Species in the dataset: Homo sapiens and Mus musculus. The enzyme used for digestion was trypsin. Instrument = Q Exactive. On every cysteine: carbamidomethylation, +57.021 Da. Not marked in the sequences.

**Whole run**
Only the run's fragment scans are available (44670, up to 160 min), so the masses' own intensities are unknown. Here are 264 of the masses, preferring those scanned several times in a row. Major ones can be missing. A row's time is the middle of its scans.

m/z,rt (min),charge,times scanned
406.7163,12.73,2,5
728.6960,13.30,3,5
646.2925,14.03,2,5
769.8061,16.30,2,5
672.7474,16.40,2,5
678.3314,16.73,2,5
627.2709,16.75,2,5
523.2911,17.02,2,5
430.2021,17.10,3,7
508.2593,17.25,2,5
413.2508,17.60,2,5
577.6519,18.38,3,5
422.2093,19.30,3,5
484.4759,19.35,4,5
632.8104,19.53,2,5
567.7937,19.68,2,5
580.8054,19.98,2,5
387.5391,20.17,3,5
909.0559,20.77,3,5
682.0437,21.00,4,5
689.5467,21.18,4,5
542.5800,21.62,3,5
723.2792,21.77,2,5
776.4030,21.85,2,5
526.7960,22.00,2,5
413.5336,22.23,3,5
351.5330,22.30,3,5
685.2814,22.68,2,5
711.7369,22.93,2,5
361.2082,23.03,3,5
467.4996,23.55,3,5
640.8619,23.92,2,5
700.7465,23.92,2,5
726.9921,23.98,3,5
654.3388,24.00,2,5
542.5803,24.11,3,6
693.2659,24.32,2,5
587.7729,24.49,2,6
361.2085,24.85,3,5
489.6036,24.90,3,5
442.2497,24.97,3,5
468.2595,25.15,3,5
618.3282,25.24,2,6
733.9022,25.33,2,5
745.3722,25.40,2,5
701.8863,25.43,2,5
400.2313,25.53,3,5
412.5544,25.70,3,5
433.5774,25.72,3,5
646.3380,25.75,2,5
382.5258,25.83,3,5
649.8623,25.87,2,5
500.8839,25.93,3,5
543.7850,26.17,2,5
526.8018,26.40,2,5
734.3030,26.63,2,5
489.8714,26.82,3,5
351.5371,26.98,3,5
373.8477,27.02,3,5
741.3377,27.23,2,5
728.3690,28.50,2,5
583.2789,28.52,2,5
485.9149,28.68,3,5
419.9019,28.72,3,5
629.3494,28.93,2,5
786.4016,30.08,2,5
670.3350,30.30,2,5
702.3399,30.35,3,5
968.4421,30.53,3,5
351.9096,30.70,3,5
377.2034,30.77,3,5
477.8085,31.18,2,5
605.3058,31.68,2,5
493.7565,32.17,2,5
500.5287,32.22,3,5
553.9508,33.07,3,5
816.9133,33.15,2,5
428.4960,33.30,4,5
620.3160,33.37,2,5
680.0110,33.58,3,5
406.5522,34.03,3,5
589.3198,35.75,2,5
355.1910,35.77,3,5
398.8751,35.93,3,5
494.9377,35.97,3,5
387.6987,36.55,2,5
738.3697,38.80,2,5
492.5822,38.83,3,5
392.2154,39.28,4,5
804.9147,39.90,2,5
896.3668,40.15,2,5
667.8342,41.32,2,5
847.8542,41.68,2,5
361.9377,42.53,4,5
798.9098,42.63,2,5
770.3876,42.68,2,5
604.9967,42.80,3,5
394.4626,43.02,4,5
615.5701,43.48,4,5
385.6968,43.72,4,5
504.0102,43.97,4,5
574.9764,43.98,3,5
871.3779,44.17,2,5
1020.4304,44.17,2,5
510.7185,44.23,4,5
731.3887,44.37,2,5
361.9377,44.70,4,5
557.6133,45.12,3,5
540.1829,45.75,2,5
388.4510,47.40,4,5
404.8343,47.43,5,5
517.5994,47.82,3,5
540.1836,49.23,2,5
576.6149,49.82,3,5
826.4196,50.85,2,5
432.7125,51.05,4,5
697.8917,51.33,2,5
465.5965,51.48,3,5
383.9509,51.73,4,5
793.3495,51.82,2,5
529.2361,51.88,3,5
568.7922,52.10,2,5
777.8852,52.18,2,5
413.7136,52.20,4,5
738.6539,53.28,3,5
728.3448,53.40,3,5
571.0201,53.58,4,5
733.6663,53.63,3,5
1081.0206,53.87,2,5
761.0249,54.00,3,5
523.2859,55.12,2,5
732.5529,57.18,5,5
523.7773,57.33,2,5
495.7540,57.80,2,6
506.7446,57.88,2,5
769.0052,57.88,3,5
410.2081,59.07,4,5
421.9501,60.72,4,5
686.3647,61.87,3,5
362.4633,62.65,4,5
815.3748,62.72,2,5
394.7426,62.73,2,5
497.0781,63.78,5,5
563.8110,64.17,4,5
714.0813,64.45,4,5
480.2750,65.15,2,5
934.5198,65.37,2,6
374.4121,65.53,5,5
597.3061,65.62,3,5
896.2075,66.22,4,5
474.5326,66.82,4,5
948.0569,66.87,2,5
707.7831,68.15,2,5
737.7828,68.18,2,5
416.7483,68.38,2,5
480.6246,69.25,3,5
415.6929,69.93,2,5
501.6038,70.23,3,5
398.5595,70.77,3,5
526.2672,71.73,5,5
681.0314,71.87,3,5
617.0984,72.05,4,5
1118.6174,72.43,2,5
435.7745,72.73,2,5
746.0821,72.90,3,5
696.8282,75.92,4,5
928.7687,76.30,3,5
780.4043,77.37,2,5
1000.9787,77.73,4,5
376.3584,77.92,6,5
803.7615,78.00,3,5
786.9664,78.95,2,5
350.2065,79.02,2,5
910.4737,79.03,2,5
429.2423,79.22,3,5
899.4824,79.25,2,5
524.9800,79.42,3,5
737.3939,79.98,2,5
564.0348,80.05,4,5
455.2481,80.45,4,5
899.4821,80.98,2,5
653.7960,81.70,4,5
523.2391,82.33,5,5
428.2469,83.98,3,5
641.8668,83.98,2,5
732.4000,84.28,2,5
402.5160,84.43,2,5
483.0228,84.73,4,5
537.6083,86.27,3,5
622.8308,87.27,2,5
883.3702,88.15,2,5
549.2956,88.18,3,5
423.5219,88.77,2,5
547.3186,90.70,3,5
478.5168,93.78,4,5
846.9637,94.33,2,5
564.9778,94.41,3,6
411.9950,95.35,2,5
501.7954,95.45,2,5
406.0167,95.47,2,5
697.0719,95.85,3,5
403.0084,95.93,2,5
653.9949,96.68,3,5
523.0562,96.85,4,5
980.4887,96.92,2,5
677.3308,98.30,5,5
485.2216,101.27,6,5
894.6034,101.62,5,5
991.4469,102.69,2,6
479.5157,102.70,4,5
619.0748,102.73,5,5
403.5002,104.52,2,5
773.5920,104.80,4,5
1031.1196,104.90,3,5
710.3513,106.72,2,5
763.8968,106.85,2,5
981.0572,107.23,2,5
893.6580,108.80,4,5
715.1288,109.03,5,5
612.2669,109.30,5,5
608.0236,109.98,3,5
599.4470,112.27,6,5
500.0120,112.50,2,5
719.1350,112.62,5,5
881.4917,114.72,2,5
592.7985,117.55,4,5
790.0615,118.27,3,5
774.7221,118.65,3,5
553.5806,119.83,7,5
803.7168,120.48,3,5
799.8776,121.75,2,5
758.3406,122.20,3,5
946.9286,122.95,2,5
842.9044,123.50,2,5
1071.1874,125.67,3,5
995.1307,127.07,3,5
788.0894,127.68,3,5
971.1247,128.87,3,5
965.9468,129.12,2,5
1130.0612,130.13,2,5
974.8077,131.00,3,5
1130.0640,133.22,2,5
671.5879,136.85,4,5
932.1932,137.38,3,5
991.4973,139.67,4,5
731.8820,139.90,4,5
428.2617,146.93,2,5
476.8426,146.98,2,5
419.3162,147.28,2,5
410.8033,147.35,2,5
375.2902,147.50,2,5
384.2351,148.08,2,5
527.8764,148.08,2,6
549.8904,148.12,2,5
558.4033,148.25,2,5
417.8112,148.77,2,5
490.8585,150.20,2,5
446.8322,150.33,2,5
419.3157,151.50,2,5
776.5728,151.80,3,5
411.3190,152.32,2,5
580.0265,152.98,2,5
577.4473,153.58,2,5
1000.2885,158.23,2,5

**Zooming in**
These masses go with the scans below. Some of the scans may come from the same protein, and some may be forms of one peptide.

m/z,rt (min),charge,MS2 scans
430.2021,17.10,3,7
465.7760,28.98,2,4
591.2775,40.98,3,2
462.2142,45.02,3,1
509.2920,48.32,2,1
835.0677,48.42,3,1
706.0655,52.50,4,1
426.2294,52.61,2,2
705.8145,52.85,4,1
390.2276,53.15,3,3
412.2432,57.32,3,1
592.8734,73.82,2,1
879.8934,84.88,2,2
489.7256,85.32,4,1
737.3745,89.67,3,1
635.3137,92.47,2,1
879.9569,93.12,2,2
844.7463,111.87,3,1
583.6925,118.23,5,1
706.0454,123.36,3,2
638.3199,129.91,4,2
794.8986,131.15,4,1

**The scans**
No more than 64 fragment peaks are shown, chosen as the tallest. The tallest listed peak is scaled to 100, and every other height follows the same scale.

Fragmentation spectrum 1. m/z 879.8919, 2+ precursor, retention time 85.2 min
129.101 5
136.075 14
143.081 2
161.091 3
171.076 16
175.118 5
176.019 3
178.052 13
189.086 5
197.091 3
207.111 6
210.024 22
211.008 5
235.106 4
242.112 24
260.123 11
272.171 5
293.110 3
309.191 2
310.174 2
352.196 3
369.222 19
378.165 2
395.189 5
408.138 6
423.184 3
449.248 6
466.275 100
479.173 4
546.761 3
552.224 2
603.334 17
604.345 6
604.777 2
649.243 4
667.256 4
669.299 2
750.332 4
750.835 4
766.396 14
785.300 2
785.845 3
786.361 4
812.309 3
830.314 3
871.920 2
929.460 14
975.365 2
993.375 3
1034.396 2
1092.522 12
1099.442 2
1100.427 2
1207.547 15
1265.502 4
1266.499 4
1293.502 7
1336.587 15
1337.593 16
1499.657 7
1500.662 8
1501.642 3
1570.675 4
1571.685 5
Shortlist:
* STAYEDYYYHPPPR	very strong, 99%
Fragment assignments:
175.118	y1
272.171	y2
369.222	y3
466.275	y4
603.334	y5
766.396	y6
929.460	y7
1092.522	y8
546.761	y8++
1207.547	y9
1336.587	y10
1499.657	y11
750.332	y11++
1570.675	y12
785.845	y12++
189.086	b2
260.123	b3
423.184	b4
552.224	b5
667.256	b6
830.314	b7
993.375	b8
1293.502	b10
352.196	y3-NH3
449.248	y4-NH3
171.076	b2-H2O
242.112	b3-H2O
649.243	b6-H2O
812.309	b7-H2O
975.365	b8-H2O
161.091	a2
395.189	a4
1265.502	a10
207.111	internal-AY-CO
235.106	internal-AY
293.110	internal-YE
408.138	internal-YED
479.173	internal-AYED
136.075	immonium Y
750.835	y11++ iso1
1266.499	a10 iso1
1337.593	y10 iso1
1500.662	y11 iso1
1571.685	y12 iso1

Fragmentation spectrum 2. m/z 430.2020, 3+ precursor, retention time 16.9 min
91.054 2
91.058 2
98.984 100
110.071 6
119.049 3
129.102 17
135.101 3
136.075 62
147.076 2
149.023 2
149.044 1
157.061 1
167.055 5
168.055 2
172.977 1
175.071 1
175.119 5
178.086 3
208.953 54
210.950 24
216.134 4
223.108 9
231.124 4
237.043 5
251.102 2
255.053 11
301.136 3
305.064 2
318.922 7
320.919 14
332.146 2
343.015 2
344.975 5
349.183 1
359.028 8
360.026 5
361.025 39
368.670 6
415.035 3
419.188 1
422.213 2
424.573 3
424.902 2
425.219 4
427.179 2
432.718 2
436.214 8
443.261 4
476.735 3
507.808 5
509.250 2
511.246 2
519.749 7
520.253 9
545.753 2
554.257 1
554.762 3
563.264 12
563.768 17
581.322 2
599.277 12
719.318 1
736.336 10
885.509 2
Shortlist:
* YSSSKHYSSSR	very strong, 99%
Fragment assignments:
175.119	y1
349.183	y3
436.214	y4
599.277	y5
736.336	y6
368.670	y6++
432.718	y7++
519.749	y9++
563.264	y10++
251.102	b2
419.188	y4-NH3
554.257	y10-H2O++
223.108	a2
110.071	immonium H
136.075	immonium Y
563.768	y10++ iso1

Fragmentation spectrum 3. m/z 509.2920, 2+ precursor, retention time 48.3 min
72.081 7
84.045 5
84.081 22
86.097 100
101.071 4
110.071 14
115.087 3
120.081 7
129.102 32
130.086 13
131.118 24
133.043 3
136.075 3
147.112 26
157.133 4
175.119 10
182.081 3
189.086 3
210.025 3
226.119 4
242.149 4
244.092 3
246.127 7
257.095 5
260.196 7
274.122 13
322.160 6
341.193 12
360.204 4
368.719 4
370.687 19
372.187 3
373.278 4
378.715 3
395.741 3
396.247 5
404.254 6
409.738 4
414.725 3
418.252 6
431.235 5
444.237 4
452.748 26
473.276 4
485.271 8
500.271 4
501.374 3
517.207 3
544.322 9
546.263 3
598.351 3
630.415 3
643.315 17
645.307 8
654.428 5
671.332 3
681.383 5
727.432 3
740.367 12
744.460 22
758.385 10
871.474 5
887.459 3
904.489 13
Shortlist:
* LCNEKLLK	very strong, 99%
Fragment assignments:
147.112	y1
260.196	y2
373.278	y3
501.374	y4
630.415	y5
744.460	y6
904.489	y7
452.748	y7++
274.122	b2
517.207	b4
645.307	b5
758.385	b6
871.474	b7
129.102	y1-H2O
130.086	y1-NH3
727.432	y6-NH3
887.459	y7-NH3
444.237	y7-NH3++
740.367	b6-H2O
370.687	b6-H2O++
246.127	a2
244.092	internal-NE
372.187	internal-NEK
485.271	internal-NEKL
84.045	immonium E-H2O
84.081	immonium K-NH3
86.097	immonium L/I
133.043	immonium C(cam)

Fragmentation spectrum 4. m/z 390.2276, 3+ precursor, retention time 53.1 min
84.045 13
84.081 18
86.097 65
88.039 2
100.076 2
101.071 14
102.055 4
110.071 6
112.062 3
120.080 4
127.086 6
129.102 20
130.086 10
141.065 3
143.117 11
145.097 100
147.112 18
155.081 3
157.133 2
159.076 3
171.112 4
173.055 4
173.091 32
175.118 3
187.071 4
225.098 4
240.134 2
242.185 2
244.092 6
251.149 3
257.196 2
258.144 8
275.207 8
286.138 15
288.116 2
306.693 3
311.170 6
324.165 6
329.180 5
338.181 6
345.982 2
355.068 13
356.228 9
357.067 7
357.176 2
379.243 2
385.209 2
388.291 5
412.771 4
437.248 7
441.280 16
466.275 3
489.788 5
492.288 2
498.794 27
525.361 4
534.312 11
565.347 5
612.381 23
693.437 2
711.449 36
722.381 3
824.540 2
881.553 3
Shortlist:
* TADGIVSHLKK	very strong, 99%
Fragment assignments:
147.112	y1
275.207	y2
388.291	y3
612.381	y5
306.693	y5++
711.449	y6
356.228	y6++
824.540	y7
412.771	y7++
881.553	y8
441.280	y8++
498.794	y9++
534.312	y10++
173.091	b2
288.116	b3
129.102	y1-H2O
130.086	y1-NH3
257.196	y2-H2O
693.437	y6-H2O
489.788	y9-H2O++
155.081	b2-H2O
145.097	a2
143.117	internal-GI-CO
159.076	internal-AD-CO
171.112	internal-GI
173.055	internal-DG
187.071	internal-AD
225.098	internal-SH
242.185	internal-LK
244.092	internal-ADG
251.149	internal-HL
286.138	internal-DGI
324.165	internal-VSH
338.181	internal-SHL
357.176	internal-ADGI
379.243	internal-HLK
385.209	internal-DGIV
437.248	internal-IVSH
466.275	internal-SHLK
84.081	immonium K-NH3
86.097	immonium L/I
88.039	immonium D
110.071	immonium H

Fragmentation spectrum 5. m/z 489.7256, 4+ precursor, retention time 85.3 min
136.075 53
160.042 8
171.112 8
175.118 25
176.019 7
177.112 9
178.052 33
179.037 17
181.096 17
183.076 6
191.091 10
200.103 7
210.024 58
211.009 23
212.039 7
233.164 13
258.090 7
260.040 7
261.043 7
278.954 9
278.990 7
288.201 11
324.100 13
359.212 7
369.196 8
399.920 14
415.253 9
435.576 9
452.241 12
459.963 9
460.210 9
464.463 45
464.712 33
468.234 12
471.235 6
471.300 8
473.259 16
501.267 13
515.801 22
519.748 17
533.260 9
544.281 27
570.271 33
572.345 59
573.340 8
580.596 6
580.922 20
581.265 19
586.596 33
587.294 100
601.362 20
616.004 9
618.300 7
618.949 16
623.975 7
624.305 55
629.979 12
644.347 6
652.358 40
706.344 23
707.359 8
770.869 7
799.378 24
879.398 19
Shortlist:
* TPCGEGSKTWDRFQMR	very strong, 99%
Fragment assignments:
175.118	y1
369.196	y5++
519.748	y7++
570.271	y8++
706.344	y11++
471.235	y11+++
770.869	y12++
799.378	y13++
533.260	y13+++
879.398	y14++
586.596	y14+++
618.949	y15+++
464.463	y15++++
181.096	b2-H2O
171.112	a2
464.712	y15++++ iso1

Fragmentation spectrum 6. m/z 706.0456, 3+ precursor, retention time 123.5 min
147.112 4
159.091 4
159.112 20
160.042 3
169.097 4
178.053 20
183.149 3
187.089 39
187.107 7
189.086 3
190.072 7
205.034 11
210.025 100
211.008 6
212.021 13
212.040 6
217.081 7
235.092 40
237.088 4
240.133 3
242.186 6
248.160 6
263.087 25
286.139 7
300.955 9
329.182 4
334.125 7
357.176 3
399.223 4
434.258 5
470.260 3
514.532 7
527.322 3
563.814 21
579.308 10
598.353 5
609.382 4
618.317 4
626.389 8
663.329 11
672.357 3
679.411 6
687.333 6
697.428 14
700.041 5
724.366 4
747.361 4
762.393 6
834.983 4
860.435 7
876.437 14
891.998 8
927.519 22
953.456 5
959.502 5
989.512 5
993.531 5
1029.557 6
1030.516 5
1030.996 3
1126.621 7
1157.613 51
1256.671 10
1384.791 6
Shortlist:
* MMAN[Deamidated]GILKVPAINVNDSVTK	moderate, 75%
Fragment assignments:
147.112	y1
248.160	y2
434.258	y4
663.329	y6
762.393	y7
876.437	y8
1157.613	y11
579.308	y11++
1256.671	y12
891.998	y17++
927.519	y18++
263.087	b2
334.125	b3
860.435	b8
959.502	b9
235.092	a2
700.041	prec-H2O+++
286.139	internal-N[Deamidated]GI
357.176	internal-AN[Deamidated]GI
399.223	internal-N[Deamidated]GIL

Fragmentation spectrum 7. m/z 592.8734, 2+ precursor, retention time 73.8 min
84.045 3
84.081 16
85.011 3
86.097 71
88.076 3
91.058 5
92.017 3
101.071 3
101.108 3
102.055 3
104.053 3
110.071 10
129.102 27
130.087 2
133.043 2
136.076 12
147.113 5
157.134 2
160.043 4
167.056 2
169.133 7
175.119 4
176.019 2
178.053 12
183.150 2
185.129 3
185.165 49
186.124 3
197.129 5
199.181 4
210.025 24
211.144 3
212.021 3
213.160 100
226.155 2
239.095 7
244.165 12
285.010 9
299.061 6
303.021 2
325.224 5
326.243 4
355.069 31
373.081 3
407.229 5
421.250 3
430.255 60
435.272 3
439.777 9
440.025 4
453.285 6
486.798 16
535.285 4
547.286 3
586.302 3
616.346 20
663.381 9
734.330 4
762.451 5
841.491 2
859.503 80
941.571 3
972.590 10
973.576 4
Shortlist:
* VLIPVKQYPK	very strong, 99%
Fragment assignments:
147.113	y1
244.165	y2
407.229	y3
535.285	y4
663.381	y5
762.451	y6
859.503	y7
430.255	y7++
972.590	y8
486.798	y8++
213.160	b2
326.243	b3
129.102	y1-H2O
130.087	y1-NH3
226.155	y2-H2O
185.165	a2
169.133	internal-PV-CO
183.150	internal-IP-CO
197.129	internal-PV
211.144	internal-IP
325.224	internal-PVK
453.285	internal-PVKQ
616.346	internal-PVKQY
84.045	immonium Q-NH3
84.081	immonium K-NH3
86.097	immonium L/I
101.071	immonium Q
101.108	immonium K
136.076	immonium Y

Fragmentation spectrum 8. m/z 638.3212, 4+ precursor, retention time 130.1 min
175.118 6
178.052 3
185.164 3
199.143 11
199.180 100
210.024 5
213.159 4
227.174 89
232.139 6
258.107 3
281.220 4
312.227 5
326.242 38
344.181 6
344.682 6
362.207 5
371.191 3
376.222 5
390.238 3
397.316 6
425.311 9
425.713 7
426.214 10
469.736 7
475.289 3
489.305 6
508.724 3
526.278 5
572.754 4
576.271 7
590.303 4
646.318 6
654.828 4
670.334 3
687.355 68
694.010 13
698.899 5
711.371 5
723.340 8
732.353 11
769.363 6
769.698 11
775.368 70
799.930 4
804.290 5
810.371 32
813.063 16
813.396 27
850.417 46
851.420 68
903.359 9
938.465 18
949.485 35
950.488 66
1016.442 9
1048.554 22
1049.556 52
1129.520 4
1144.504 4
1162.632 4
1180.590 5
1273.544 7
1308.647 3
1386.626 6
Shortlist:
* LIEDGRGCEVIQEIKSFSQEGR	very strong, 99%
Fragment assignments:
175.118	y1
232.139	y2
576.271	y5
723.340	y6
810.371	y7
938.465	y8
469.736	y8++
526.278	y9++
1180.590	y10
1308.647	y11
654.828	y11++
711.371	y12++
694.010	y18+++
732.353	y19+++
775.368	y20+++
813.063	y21+++
227.174	b2
1129.520	b10
646.318	y11-NH3++
199.180	a2
185.164	internal-VI-CO
213.159	internal-VI
258.107	internal-QE
371.191	internal-IQE
813.396	y21+++ iso1
Looks chimeric with: LLVVYPWTQR, charge 2, m/z 637.87; its peaks: b3 326.242, b4 425.311, y4 590.303, y5 687.355, y6 850.417, y7 949.485, y8 1048.554

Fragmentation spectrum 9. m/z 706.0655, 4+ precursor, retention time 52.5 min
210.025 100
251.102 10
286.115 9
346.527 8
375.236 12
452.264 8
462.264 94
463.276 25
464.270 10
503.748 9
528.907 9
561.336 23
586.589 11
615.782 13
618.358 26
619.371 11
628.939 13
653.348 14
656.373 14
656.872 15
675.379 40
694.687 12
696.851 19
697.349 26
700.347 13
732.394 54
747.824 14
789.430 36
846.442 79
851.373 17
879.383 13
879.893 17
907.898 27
Shortlist:
* YSSSKHYSSSRSGGGGGGGGCGGGGGVSSLR selected as M+2	strong, 90%
Fragment assignments:
375.236	y3
462.264	y4
561.336	y5
618.358	y6
675.379	y7
732.394	y8
789.430	y9
846.442	y10
503.748	y11++
251.102	b2

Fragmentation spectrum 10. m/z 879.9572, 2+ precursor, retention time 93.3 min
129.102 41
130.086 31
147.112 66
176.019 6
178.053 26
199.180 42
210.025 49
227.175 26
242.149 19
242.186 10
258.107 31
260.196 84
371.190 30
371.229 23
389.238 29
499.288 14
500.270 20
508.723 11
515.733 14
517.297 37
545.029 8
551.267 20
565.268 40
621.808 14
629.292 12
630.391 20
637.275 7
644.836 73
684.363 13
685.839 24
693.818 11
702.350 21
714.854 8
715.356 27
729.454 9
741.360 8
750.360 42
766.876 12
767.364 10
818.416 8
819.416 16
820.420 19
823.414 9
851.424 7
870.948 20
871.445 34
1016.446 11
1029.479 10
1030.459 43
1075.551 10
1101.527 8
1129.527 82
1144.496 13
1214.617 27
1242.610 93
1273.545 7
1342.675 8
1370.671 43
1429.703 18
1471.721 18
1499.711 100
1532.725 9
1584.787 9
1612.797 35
Compared with scan 8, the neutral mass is about 791.36 Da lighter. Shared peaks include that scan's b2 and b10. Shifted by that mass: scan 8's y8 to 147.112 (y1 here), y10 to 389.238 (y3 here), y11 to 517.297 (y4 here).
Shortlist:
* LIEDGRGCEVIQEIK	very strong, 99%
Fragment assignments:
147.112	y1
260.196	y2
389.238	y3
517.297	y4
729.454	y6
1075.551	y9
644.836	y11++
702.350	y12++
1532.725	y13
766.876	y13++
823.414	y14++
227.175	b2
684.363	b6
1030.459	b9
515.733	b9++
1129.527	b10
565.268	b10++
1242.610	b11
621.808	b11++
1370.671	b12
685.839	b12++
1499.711	b13
750.360	b13++
1612.797	b14
129.102	y1-H2O
130.086	y1-NH3
242.186	y2-H2O
371.229	y3-H2O
499.288	y4-H2O
500.270	y4-NH3
1214.617	y10-NH3
741.360	b13-H2O++
199.180	a2
1101.527	a10
1342.675	a12
1471.721	a13
870.948	prec-H2O++
871.445	prec-NH3++
242.149	internal-IQ
258.107	internal-QE
371.190	internal-IQE

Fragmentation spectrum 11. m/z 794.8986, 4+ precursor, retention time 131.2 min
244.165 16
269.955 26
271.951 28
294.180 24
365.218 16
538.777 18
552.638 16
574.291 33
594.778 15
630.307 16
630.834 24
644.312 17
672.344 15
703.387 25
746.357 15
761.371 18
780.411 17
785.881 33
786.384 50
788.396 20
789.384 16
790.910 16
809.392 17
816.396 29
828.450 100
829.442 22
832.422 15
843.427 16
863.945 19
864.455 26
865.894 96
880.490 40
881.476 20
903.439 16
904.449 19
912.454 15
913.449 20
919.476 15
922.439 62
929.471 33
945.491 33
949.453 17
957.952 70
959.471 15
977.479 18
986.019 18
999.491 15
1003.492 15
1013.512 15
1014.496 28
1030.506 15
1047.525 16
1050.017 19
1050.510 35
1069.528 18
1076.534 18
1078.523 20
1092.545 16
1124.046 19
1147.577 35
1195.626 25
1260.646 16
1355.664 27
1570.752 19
Shortlist:
* TTKQEPMLFALAICSQCSDISTKQAAFK selected as M+2	strong, 90%
Fragment assignments:
294.180	y2
365.218	y3
880.490	y8
1195.626	y11
1355.664	y12
1570.752	y14
785.881	y14++
865.894	y15++
922.439	y16++
957.952	y17++
1014.496	y18++
1050.017	y19++
816.396	b7
929.471	b8
1076.534	b9
538.777	b9++
1147.577	b10
574.291	b10++
1260.646	b11
630.834	b11++
949.453	y17-NH3++
912.454	b8-NH3
788.396	a7
786.384	y14++ iso1
913.449	b8-NH3 iso1
1050.510	y19++ iso1

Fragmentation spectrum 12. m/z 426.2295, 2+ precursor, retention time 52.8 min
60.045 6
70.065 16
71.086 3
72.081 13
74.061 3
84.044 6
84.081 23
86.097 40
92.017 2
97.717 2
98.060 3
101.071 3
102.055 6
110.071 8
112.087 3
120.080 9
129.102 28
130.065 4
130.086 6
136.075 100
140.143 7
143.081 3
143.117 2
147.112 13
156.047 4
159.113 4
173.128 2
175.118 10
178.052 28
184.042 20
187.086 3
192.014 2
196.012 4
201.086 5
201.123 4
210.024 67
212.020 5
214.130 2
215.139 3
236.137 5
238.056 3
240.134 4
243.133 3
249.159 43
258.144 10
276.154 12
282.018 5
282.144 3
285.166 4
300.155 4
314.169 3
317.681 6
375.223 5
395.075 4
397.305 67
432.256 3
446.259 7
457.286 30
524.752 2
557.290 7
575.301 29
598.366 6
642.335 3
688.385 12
Shortlist:
* YLEAVEK	very strong, 99%
Fragment assignments:
147.112	y1
276.154	y2
375.223	y3
446.259	y4
575.301	y5
688.385	y6
129.102	y1-H2O
130.086	y1-NH3
258.144	y2-H2O
557.290	y5-H2O
249.159	a2
282.144	internal-EAV-H2O
300.155	internal-EAV
314.169	internal-LEA
72.081	immonium V
84.044	immonium E-H2O
84.081	immonium K-NH3
86.097	immonium L/I
102.055	immonium E
136.075	immonium Y

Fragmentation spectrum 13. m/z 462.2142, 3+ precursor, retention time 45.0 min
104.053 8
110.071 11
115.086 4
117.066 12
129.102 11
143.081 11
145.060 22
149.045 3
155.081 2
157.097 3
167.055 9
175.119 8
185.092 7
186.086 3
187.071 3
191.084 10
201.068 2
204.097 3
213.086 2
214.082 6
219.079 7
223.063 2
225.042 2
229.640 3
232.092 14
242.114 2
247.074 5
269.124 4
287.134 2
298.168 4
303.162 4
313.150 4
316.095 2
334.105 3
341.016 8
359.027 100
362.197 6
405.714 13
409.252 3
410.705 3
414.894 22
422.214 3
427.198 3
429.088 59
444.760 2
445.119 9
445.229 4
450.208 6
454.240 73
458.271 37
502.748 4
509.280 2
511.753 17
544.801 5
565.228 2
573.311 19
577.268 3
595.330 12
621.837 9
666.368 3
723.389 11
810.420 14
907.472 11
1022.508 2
Shortlist:
* SGSMDPSGAHPSVR	very strong, 99%
Fragment assignments:
175.119	y1
458.271	y4
229.640	y4++
595.330	y5
298.168	y5++
666.368	y6
723.389	y7
362.197	y7++
810.420	y8
405.714	y8++
907.472	y9
454.240	y9++
1022.508	y10
511.753	y10++
577.268	y11++
145.060	b2
232.092	b3
502.748	y10-H2O++
214.082	b3-H2O
117.066	a2
204.097	a3
157.097	internal-PS-CO
185.092	internal-PS
191.084	internal-SM-CO
201.068	internal-SM-H2O
213.086	internal-DP
219.079	internal-SM
242.114	internal-PSG
247.074	internal-MD
313.150	internal-PSGA
316.095	internal-SMD-H2O
334.105	internal-SMD
450.208	internal-PSGAH
104.053	immonium M
110.071	immonium H

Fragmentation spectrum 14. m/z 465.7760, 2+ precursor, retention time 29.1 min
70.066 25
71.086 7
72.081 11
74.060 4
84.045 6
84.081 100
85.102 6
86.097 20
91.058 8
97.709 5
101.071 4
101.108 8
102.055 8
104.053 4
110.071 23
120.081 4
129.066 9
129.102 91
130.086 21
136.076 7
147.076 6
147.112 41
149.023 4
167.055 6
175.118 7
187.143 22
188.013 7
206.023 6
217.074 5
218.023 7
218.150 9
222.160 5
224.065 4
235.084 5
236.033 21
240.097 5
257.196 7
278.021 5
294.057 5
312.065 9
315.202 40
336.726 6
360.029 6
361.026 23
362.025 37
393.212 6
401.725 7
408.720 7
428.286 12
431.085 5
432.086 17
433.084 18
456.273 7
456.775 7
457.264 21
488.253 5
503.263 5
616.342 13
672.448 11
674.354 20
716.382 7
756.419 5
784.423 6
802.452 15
Shortlist:
* KKMDIPAK	very strong, 99%
Fragment assignments:
147.112	y1
218.150	y2
315.202	y3
428.286	y4
674.354	y6
802.452	y7
401.725	y7++
257.196	b2
503.263	b4
616.342	b5
784.423	b7
129.102	y1-H2O
130.086	y1-NH3
393.212	y7-NH3++
101.108	a1
456.775	prec-H2O++
457.264	prec-NH3++
488.253	internal-KMDI
70.066	immonium P
84.081	immonium K-NH3
86.097	immonium L/I
104.053	immonium M

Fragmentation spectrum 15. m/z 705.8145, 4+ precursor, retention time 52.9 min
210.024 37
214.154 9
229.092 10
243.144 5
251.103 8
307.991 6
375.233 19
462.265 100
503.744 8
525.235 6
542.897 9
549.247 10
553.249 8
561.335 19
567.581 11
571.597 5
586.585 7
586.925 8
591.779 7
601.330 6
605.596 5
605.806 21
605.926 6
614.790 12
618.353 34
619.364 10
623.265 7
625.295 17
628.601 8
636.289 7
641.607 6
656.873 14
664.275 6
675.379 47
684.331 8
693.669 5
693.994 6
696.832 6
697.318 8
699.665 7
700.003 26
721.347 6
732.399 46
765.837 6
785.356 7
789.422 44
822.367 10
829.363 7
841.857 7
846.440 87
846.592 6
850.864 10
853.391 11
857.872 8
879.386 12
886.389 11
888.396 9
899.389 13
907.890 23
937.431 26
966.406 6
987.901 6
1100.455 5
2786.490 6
Shortlist:
* YSSSKHYSSSR[Deamidated]SGGGGGGGGCGGGGGVSSLR	moderate, 80%
Fragment assignments:
375.233	y3
462.265	y4
561.335	y5
618.353	y6
675.379	y7
732.399	y8
789.422	y9
846.440	y10
503.744	y11++
886.389	y30+++
251.103	b2
853.391	b7
636.289	b11++
822.367	b17++
850.864	b18++
567.581	b18+++
879.386	b19++
586.585	b19+++
907.890	b20++
605.596	b20+++
987.901	b21++
601.330	y6-NH3
888.396	y22-H2O++
841.857	b18-H2O++
899.389	b20-NH3++
229.092	internal-GGGG
586.925	b19+++ iso1
605.926	b20+++ iso1

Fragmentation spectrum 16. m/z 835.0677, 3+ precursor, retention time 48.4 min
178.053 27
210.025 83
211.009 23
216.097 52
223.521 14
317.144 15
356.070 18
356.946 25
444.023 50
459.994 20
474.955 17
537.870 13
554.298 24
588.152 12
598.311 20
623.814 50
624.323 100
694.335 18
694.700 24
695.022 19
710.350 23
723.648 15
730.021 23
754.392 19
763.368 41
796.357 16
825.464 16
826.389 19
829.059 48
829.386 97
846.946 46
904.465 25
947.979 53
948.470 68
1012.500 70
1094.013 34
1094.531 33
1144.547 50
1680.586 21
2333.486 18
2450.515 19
Shortlist:
* SQTYESDGKNQANPSRQPGSVPR	strong, 90%
Fragment assignments:
754.392	y14++
846.946	y16++
904.465	y17++
947.979	y18++
1012.500	y19++
1094.013	y20++
1144.547	y21++
763.368	y21+++
216.097	b2
317.144	b3
624.323	y12-H2O++
829.059	prec-H2O+++
829.386	prec-NH3+++

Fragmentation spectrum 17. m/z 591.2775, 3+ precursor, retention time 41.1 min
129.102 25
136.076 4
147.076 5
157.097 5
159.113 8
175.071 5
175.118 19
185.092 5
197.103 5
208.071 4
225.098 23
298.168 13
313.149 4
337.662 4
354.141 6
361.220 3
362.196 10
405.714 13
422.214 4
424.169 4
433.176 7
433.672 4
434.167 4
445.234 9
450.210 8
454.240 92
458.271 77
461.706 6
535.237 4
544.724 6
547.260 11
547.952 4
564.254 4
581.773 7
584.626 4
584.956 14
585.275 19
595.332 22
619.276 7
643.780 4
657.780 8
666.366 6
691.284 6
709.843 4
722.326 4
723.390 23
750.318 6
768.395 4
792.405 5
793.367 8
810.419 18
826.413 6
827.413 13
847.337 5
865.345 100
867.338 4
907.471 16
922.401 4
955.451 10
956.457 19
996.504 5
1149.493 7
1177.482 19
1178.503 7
Compared with scan 13, this peptide measures about 387.19 Da heavier. Shared peaks include scan 13's y5++, y6, y7, y7++, y8, y8++, y9 and y9++. Moved by the same mass: scan 13's b3 to 619.276 (b7 here).
Shortlist:
* SSGRSGSMDPSGAHPSVR	very strong, 99%
Fragment assignments:
175.118	y1
361.220	y3
458.271	y4
595.332	y5
298.168	y5++
666.366	y6
723.390	y7
362.196	y7++
810.419	y8
405.714	y8++
907.471	y9
454.240	y9++
175.071	b2
619.276	b7
750.318	b8
865.345	b9
433.176	b9++
1177.482	b13
657.780	b14++
792.405	y8-H2O
445.234	y9-H2O++
847.337	b9-H2O
424.169	b9-H2O++
544.724	b12-H2O++
147.076	a2
722.326	a8
1149.493	a13
585.275	prec-H2O+++
157.097	internal-PS-CO
185.092	internal-PS
313.149	internal-PSGA
450.210	internal-PSGAH
547.260	internal-PSGAHP

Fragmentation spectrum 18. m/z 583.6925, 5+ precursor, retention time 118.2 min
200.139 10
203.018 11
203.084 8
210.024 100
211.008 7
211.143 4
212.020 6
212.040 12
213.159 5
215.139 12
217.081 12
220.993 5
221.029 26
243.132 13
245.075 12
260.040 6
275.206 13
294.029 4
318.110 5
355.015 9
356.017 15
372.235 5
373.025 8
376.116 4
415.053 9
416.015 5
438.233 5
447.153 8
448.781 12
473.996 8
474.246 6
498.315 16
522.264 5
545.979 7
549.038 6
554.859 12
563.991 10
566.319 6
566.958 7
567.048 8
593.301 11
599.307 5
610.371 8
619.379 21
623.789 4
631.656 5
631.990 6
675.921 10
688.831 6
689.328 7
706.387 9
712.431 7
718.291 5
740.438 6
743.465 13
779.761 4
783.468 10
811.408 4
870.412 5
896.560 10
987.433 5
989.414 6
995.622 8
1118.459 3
Shortlist:
* AMDEMN[Deamidated]GKEIEGEEIEIVLAKPPDKK	strong, 85%
Fragment assignments:
275.206	y2
712.431	y6
783.468	y7
896.560	y8
448.781	y8++
995.622	y9
498.315	y9++
554.859	y10++
619.379	y11++
675.921	y12++
740.438	y13++
779.761	y21+++
203.084	b2
318.110	b3
447.153	b4
718.291	b13++
566.319	y5-H2O
610.371	y11-H2O++
376.116	internal-MDE
438.233	internal-KPPD

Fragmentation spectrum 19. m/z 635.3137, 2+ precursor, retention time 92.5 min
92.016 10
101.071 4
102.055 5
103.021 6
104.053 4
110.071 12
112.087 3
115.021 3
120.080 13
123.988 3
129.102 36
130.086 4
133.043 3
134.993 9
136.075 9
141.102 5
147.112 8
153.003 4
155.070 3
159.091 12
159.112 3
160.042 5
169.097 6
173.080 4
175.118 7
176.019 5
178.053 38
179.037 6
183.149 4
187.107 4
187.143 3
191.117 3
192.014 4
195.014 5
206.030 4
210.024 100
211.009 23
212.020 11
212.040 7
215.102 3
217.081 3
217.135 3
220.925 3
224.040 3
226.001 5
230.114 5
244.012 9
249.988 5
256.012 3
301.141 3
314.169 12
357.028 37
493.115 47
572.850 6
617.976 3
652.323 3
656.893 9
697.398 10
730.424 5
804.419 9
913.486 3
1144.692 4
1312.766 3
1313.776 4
Shortlist: none found

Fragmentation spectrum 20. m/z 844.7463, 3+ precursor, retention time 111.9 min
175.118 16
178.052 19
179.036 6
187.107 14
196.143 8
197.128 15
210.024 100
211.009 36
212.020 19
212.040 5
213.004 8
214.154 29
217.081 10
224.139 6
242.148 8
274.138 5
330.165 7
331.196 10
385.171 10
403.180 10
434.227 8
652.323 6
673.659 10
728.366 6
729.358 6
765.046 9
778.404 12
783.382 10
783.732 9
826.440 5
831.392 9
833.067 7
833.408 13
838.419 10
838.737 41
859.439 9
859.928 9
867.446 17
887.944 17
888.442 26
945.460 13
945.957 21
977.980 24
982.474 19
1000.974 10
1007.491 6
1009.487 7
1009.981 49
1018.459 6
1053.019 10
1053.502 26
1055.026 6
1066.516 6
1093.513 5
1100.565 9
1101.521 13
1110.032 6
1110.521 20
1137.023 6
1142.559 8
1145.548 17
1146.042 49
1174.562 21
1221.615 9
Shortlist:
* QIANSQDGYVWQVTDMNRLHR selected as M+1	strong, 85%
* QIANSQ[Deamidated]DGYVWQVTDMNRLHR	very weak, 5%
Either deamidation, or the instrument picked a heavier isotope.
Fragment assignments, assuming the first:
175.118	y1
826.440	y6
728.366	y11++
859.439	y13++
887.944	y14++
945.460	y15++
1009.487	y16++
1053.019	y17++
1110.032	y18++
1145.548	y19++
242.148	b2
1110.521	b19++
1000.974	y16-NH3++
1137.023	y19-NH3++
224.139	b2-H2O
1101.521	b19-H2O++
214.154	a2
838.419	prec-H2O+++
838.737	prec-NH3+++
888.442	y14++ iso1
945.957	y15++ iso1
1009.981	y16++ iso1
1146.042	y19++ iso1

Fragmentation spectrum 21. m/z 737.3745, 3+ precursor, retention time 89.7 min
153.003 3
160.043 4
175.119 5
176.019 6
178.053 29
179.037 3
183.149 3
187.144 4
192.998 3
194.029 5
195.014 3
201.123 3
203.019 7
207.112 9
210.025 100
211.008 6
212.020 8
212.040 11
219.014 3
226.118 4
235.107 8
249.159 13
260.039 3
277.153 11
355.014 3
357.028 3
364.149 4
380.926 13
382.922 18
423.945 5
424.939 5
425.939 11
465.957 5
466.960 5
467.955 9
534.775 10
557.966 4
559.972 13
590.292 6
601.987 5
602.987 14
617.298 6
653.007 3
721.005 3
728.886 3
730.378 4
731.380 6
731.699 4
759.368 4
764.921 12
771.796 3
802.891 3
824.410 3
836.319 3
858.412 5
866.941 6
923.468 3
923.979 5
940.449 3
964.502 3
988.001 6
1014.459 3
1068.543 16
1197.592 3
Shortlist:
* YAELKDRLGQSSMLGEQGAR selected as M+1	strong, 90%
Fragment assignments:
175.119	y1
617.298	y6
730.378	y7
802.891	y15++
866.941	y16++
988.001	y18++
235.107	b2
364.149	b3
207.112	a2
731.380	y7 iso1

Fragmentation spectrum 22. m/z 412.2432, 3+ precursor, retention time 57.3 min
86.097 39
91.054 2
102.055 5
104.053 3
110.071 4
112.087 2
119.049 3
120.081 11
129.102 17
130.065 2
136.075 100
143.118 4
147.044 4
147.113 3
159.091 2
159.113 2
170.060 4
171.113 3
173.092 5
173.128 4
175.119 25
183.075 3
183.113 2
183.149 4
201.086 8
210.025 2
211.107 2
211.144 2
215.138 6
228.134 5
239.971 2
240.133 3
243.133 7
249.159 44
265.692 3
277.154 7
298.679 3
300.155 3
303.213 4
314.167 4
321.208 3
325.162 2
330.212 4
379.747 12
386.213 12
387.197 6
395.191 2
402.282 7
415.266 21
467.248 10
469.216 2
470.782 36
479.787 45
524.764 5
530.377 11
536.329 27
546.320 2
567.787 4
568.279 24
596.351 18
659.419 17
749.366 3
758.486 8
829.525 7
Against scan 12, the neutral mass is about 383.26 Da heavier. Moved by the same mass: that scan's y1 to 530.377 (y4 here), y2 to 659.419 (y5 here), y3 to 758.486 (y6 here), y4 to 829.525 (y7 here).
Shortlist:
* YLEAVEKVKR	very strong, 99%
Fragment assignments:
175.119	y1
303.213	y2
402.282	y3
530.377	y4
265.692	y4++
659.419	y5
330.212	y5++
758.486	y6
379.747	y6++
829.525	y7
415.266	y7++
479.787	y8++
536.329	y9++
277.154	b2
321.208	y5-H2O++
470.782	y8-H2O++
249.159	a2
143.118	internal-AV-CO
171.113	internal-AV
173.092	internal-EA-CO
183.075	internal-EA-H2O
201.086	internal-EA
215.138	internal-LE-CO
243.133	internal-LE
300.155	internal-EAV
86.097	immonium L/I
102.055	immonium E
112.087	immonium R-NH3
136.075	immonium Y

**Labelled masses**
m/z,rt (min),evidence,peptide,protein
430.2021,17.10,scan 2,YSSSKHYSSSR,"KRT10 (or a close relative), a contaminant"
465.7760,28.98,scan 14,KKMDIPAK,RO60
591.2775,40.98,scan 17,SSGRSGSMDPSGAHPSVR,KHDRBS1
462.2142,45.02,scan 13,SGSMDPSGAHPSVR,KHDRBS1
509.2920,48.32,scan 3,LCNEKLLK,RO60
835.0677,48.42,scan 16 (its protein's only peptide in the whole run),SQTYESDGKNQANPSRQPGSVPR,ADAM9 (rests on one peptide)
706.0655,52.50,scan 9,YSSSKHYSSSRSGGGGGGGGCGGGGGVSSLR selected as M+2,"KRT10 (or a close relative), a contaminant"
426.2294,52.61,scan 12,YLEAVEK,RO60
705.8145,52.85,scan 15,YSSSKHYSSSR[Deamidated]SGGGGGGGGCGGGGGVSSLR (uncertain),"KRT10 (or a close relative), a contaminant, if the peptide is right"
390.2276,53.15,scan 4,TADGIVSHLKK,PDIA3
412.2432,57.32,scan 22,YLEAVEKVKR,RO60
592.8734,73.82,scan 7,VLIPVKQYPK,KHDRBS1 (or a close relative)
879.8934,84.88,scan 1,STAYEDYYYHPPPR,HNRNPR
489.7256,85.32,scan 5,TPCGEGSKTWDRFQMR,RPS20
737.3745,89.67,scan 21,YAELKDRLGQSSMLGEQGAR selected as M+1,LAMB3
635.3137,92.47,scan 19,unlabelled,-
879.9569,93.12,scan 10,LIEDGRGCEVIQEIK,RO60
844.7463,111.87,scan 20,QIANSQDGYVWQVTDMNRLHR selected as M+1,RO60
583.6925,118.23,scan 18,AMDEMN[Deamidated]GKEIEGEEIEIVLAKPPDKK,HNRNPR
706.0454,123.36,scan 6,MMAN[Deamidated]GILKVPAINVNDSVTK (uncertain),"AHCY, if the peptide is right"
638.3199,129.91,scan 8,LIEDGRGCEVIQEIKSFSQEGR,RO60
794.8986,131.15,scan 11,TTKQEPMLFALAICSQCSDISTKQAAFK selected as M+2,RO60

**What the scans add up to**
- Scans 1 and 18: 2 peptides of Heterogeneous nuclear ribonucleoprotein R (HNRNPR, O43390). These scans cover residues 390-415 and 428-441 of its 633 residues.
- Scans 2 and 9: 2 peptides of Keratin, type I cytoskeletal 10 (KRT10, P13645), a common contaminant. These scans cover residues 5-35 of its 584 residues. Scan 15 may belong here too.
- Scans 3, 8, 10, 11, 12, 14, 20 and 22: 8 peptides of RNA-binding protein RO60 (RO60, P10155). These scans cover residues 15-35, 64-113, 228-237, 308-315 and 488-495 of its 538 residues.
- Scans 7, 13 and 17: 3 peptides of KH domain-containing, RNA-binding, signal transduction-associated protein 1 (KHDRBS1, Q07666). These scans cover residues 14-31 and 160-169 of its 443 residues. 1 of the peptides could also come from a close relative.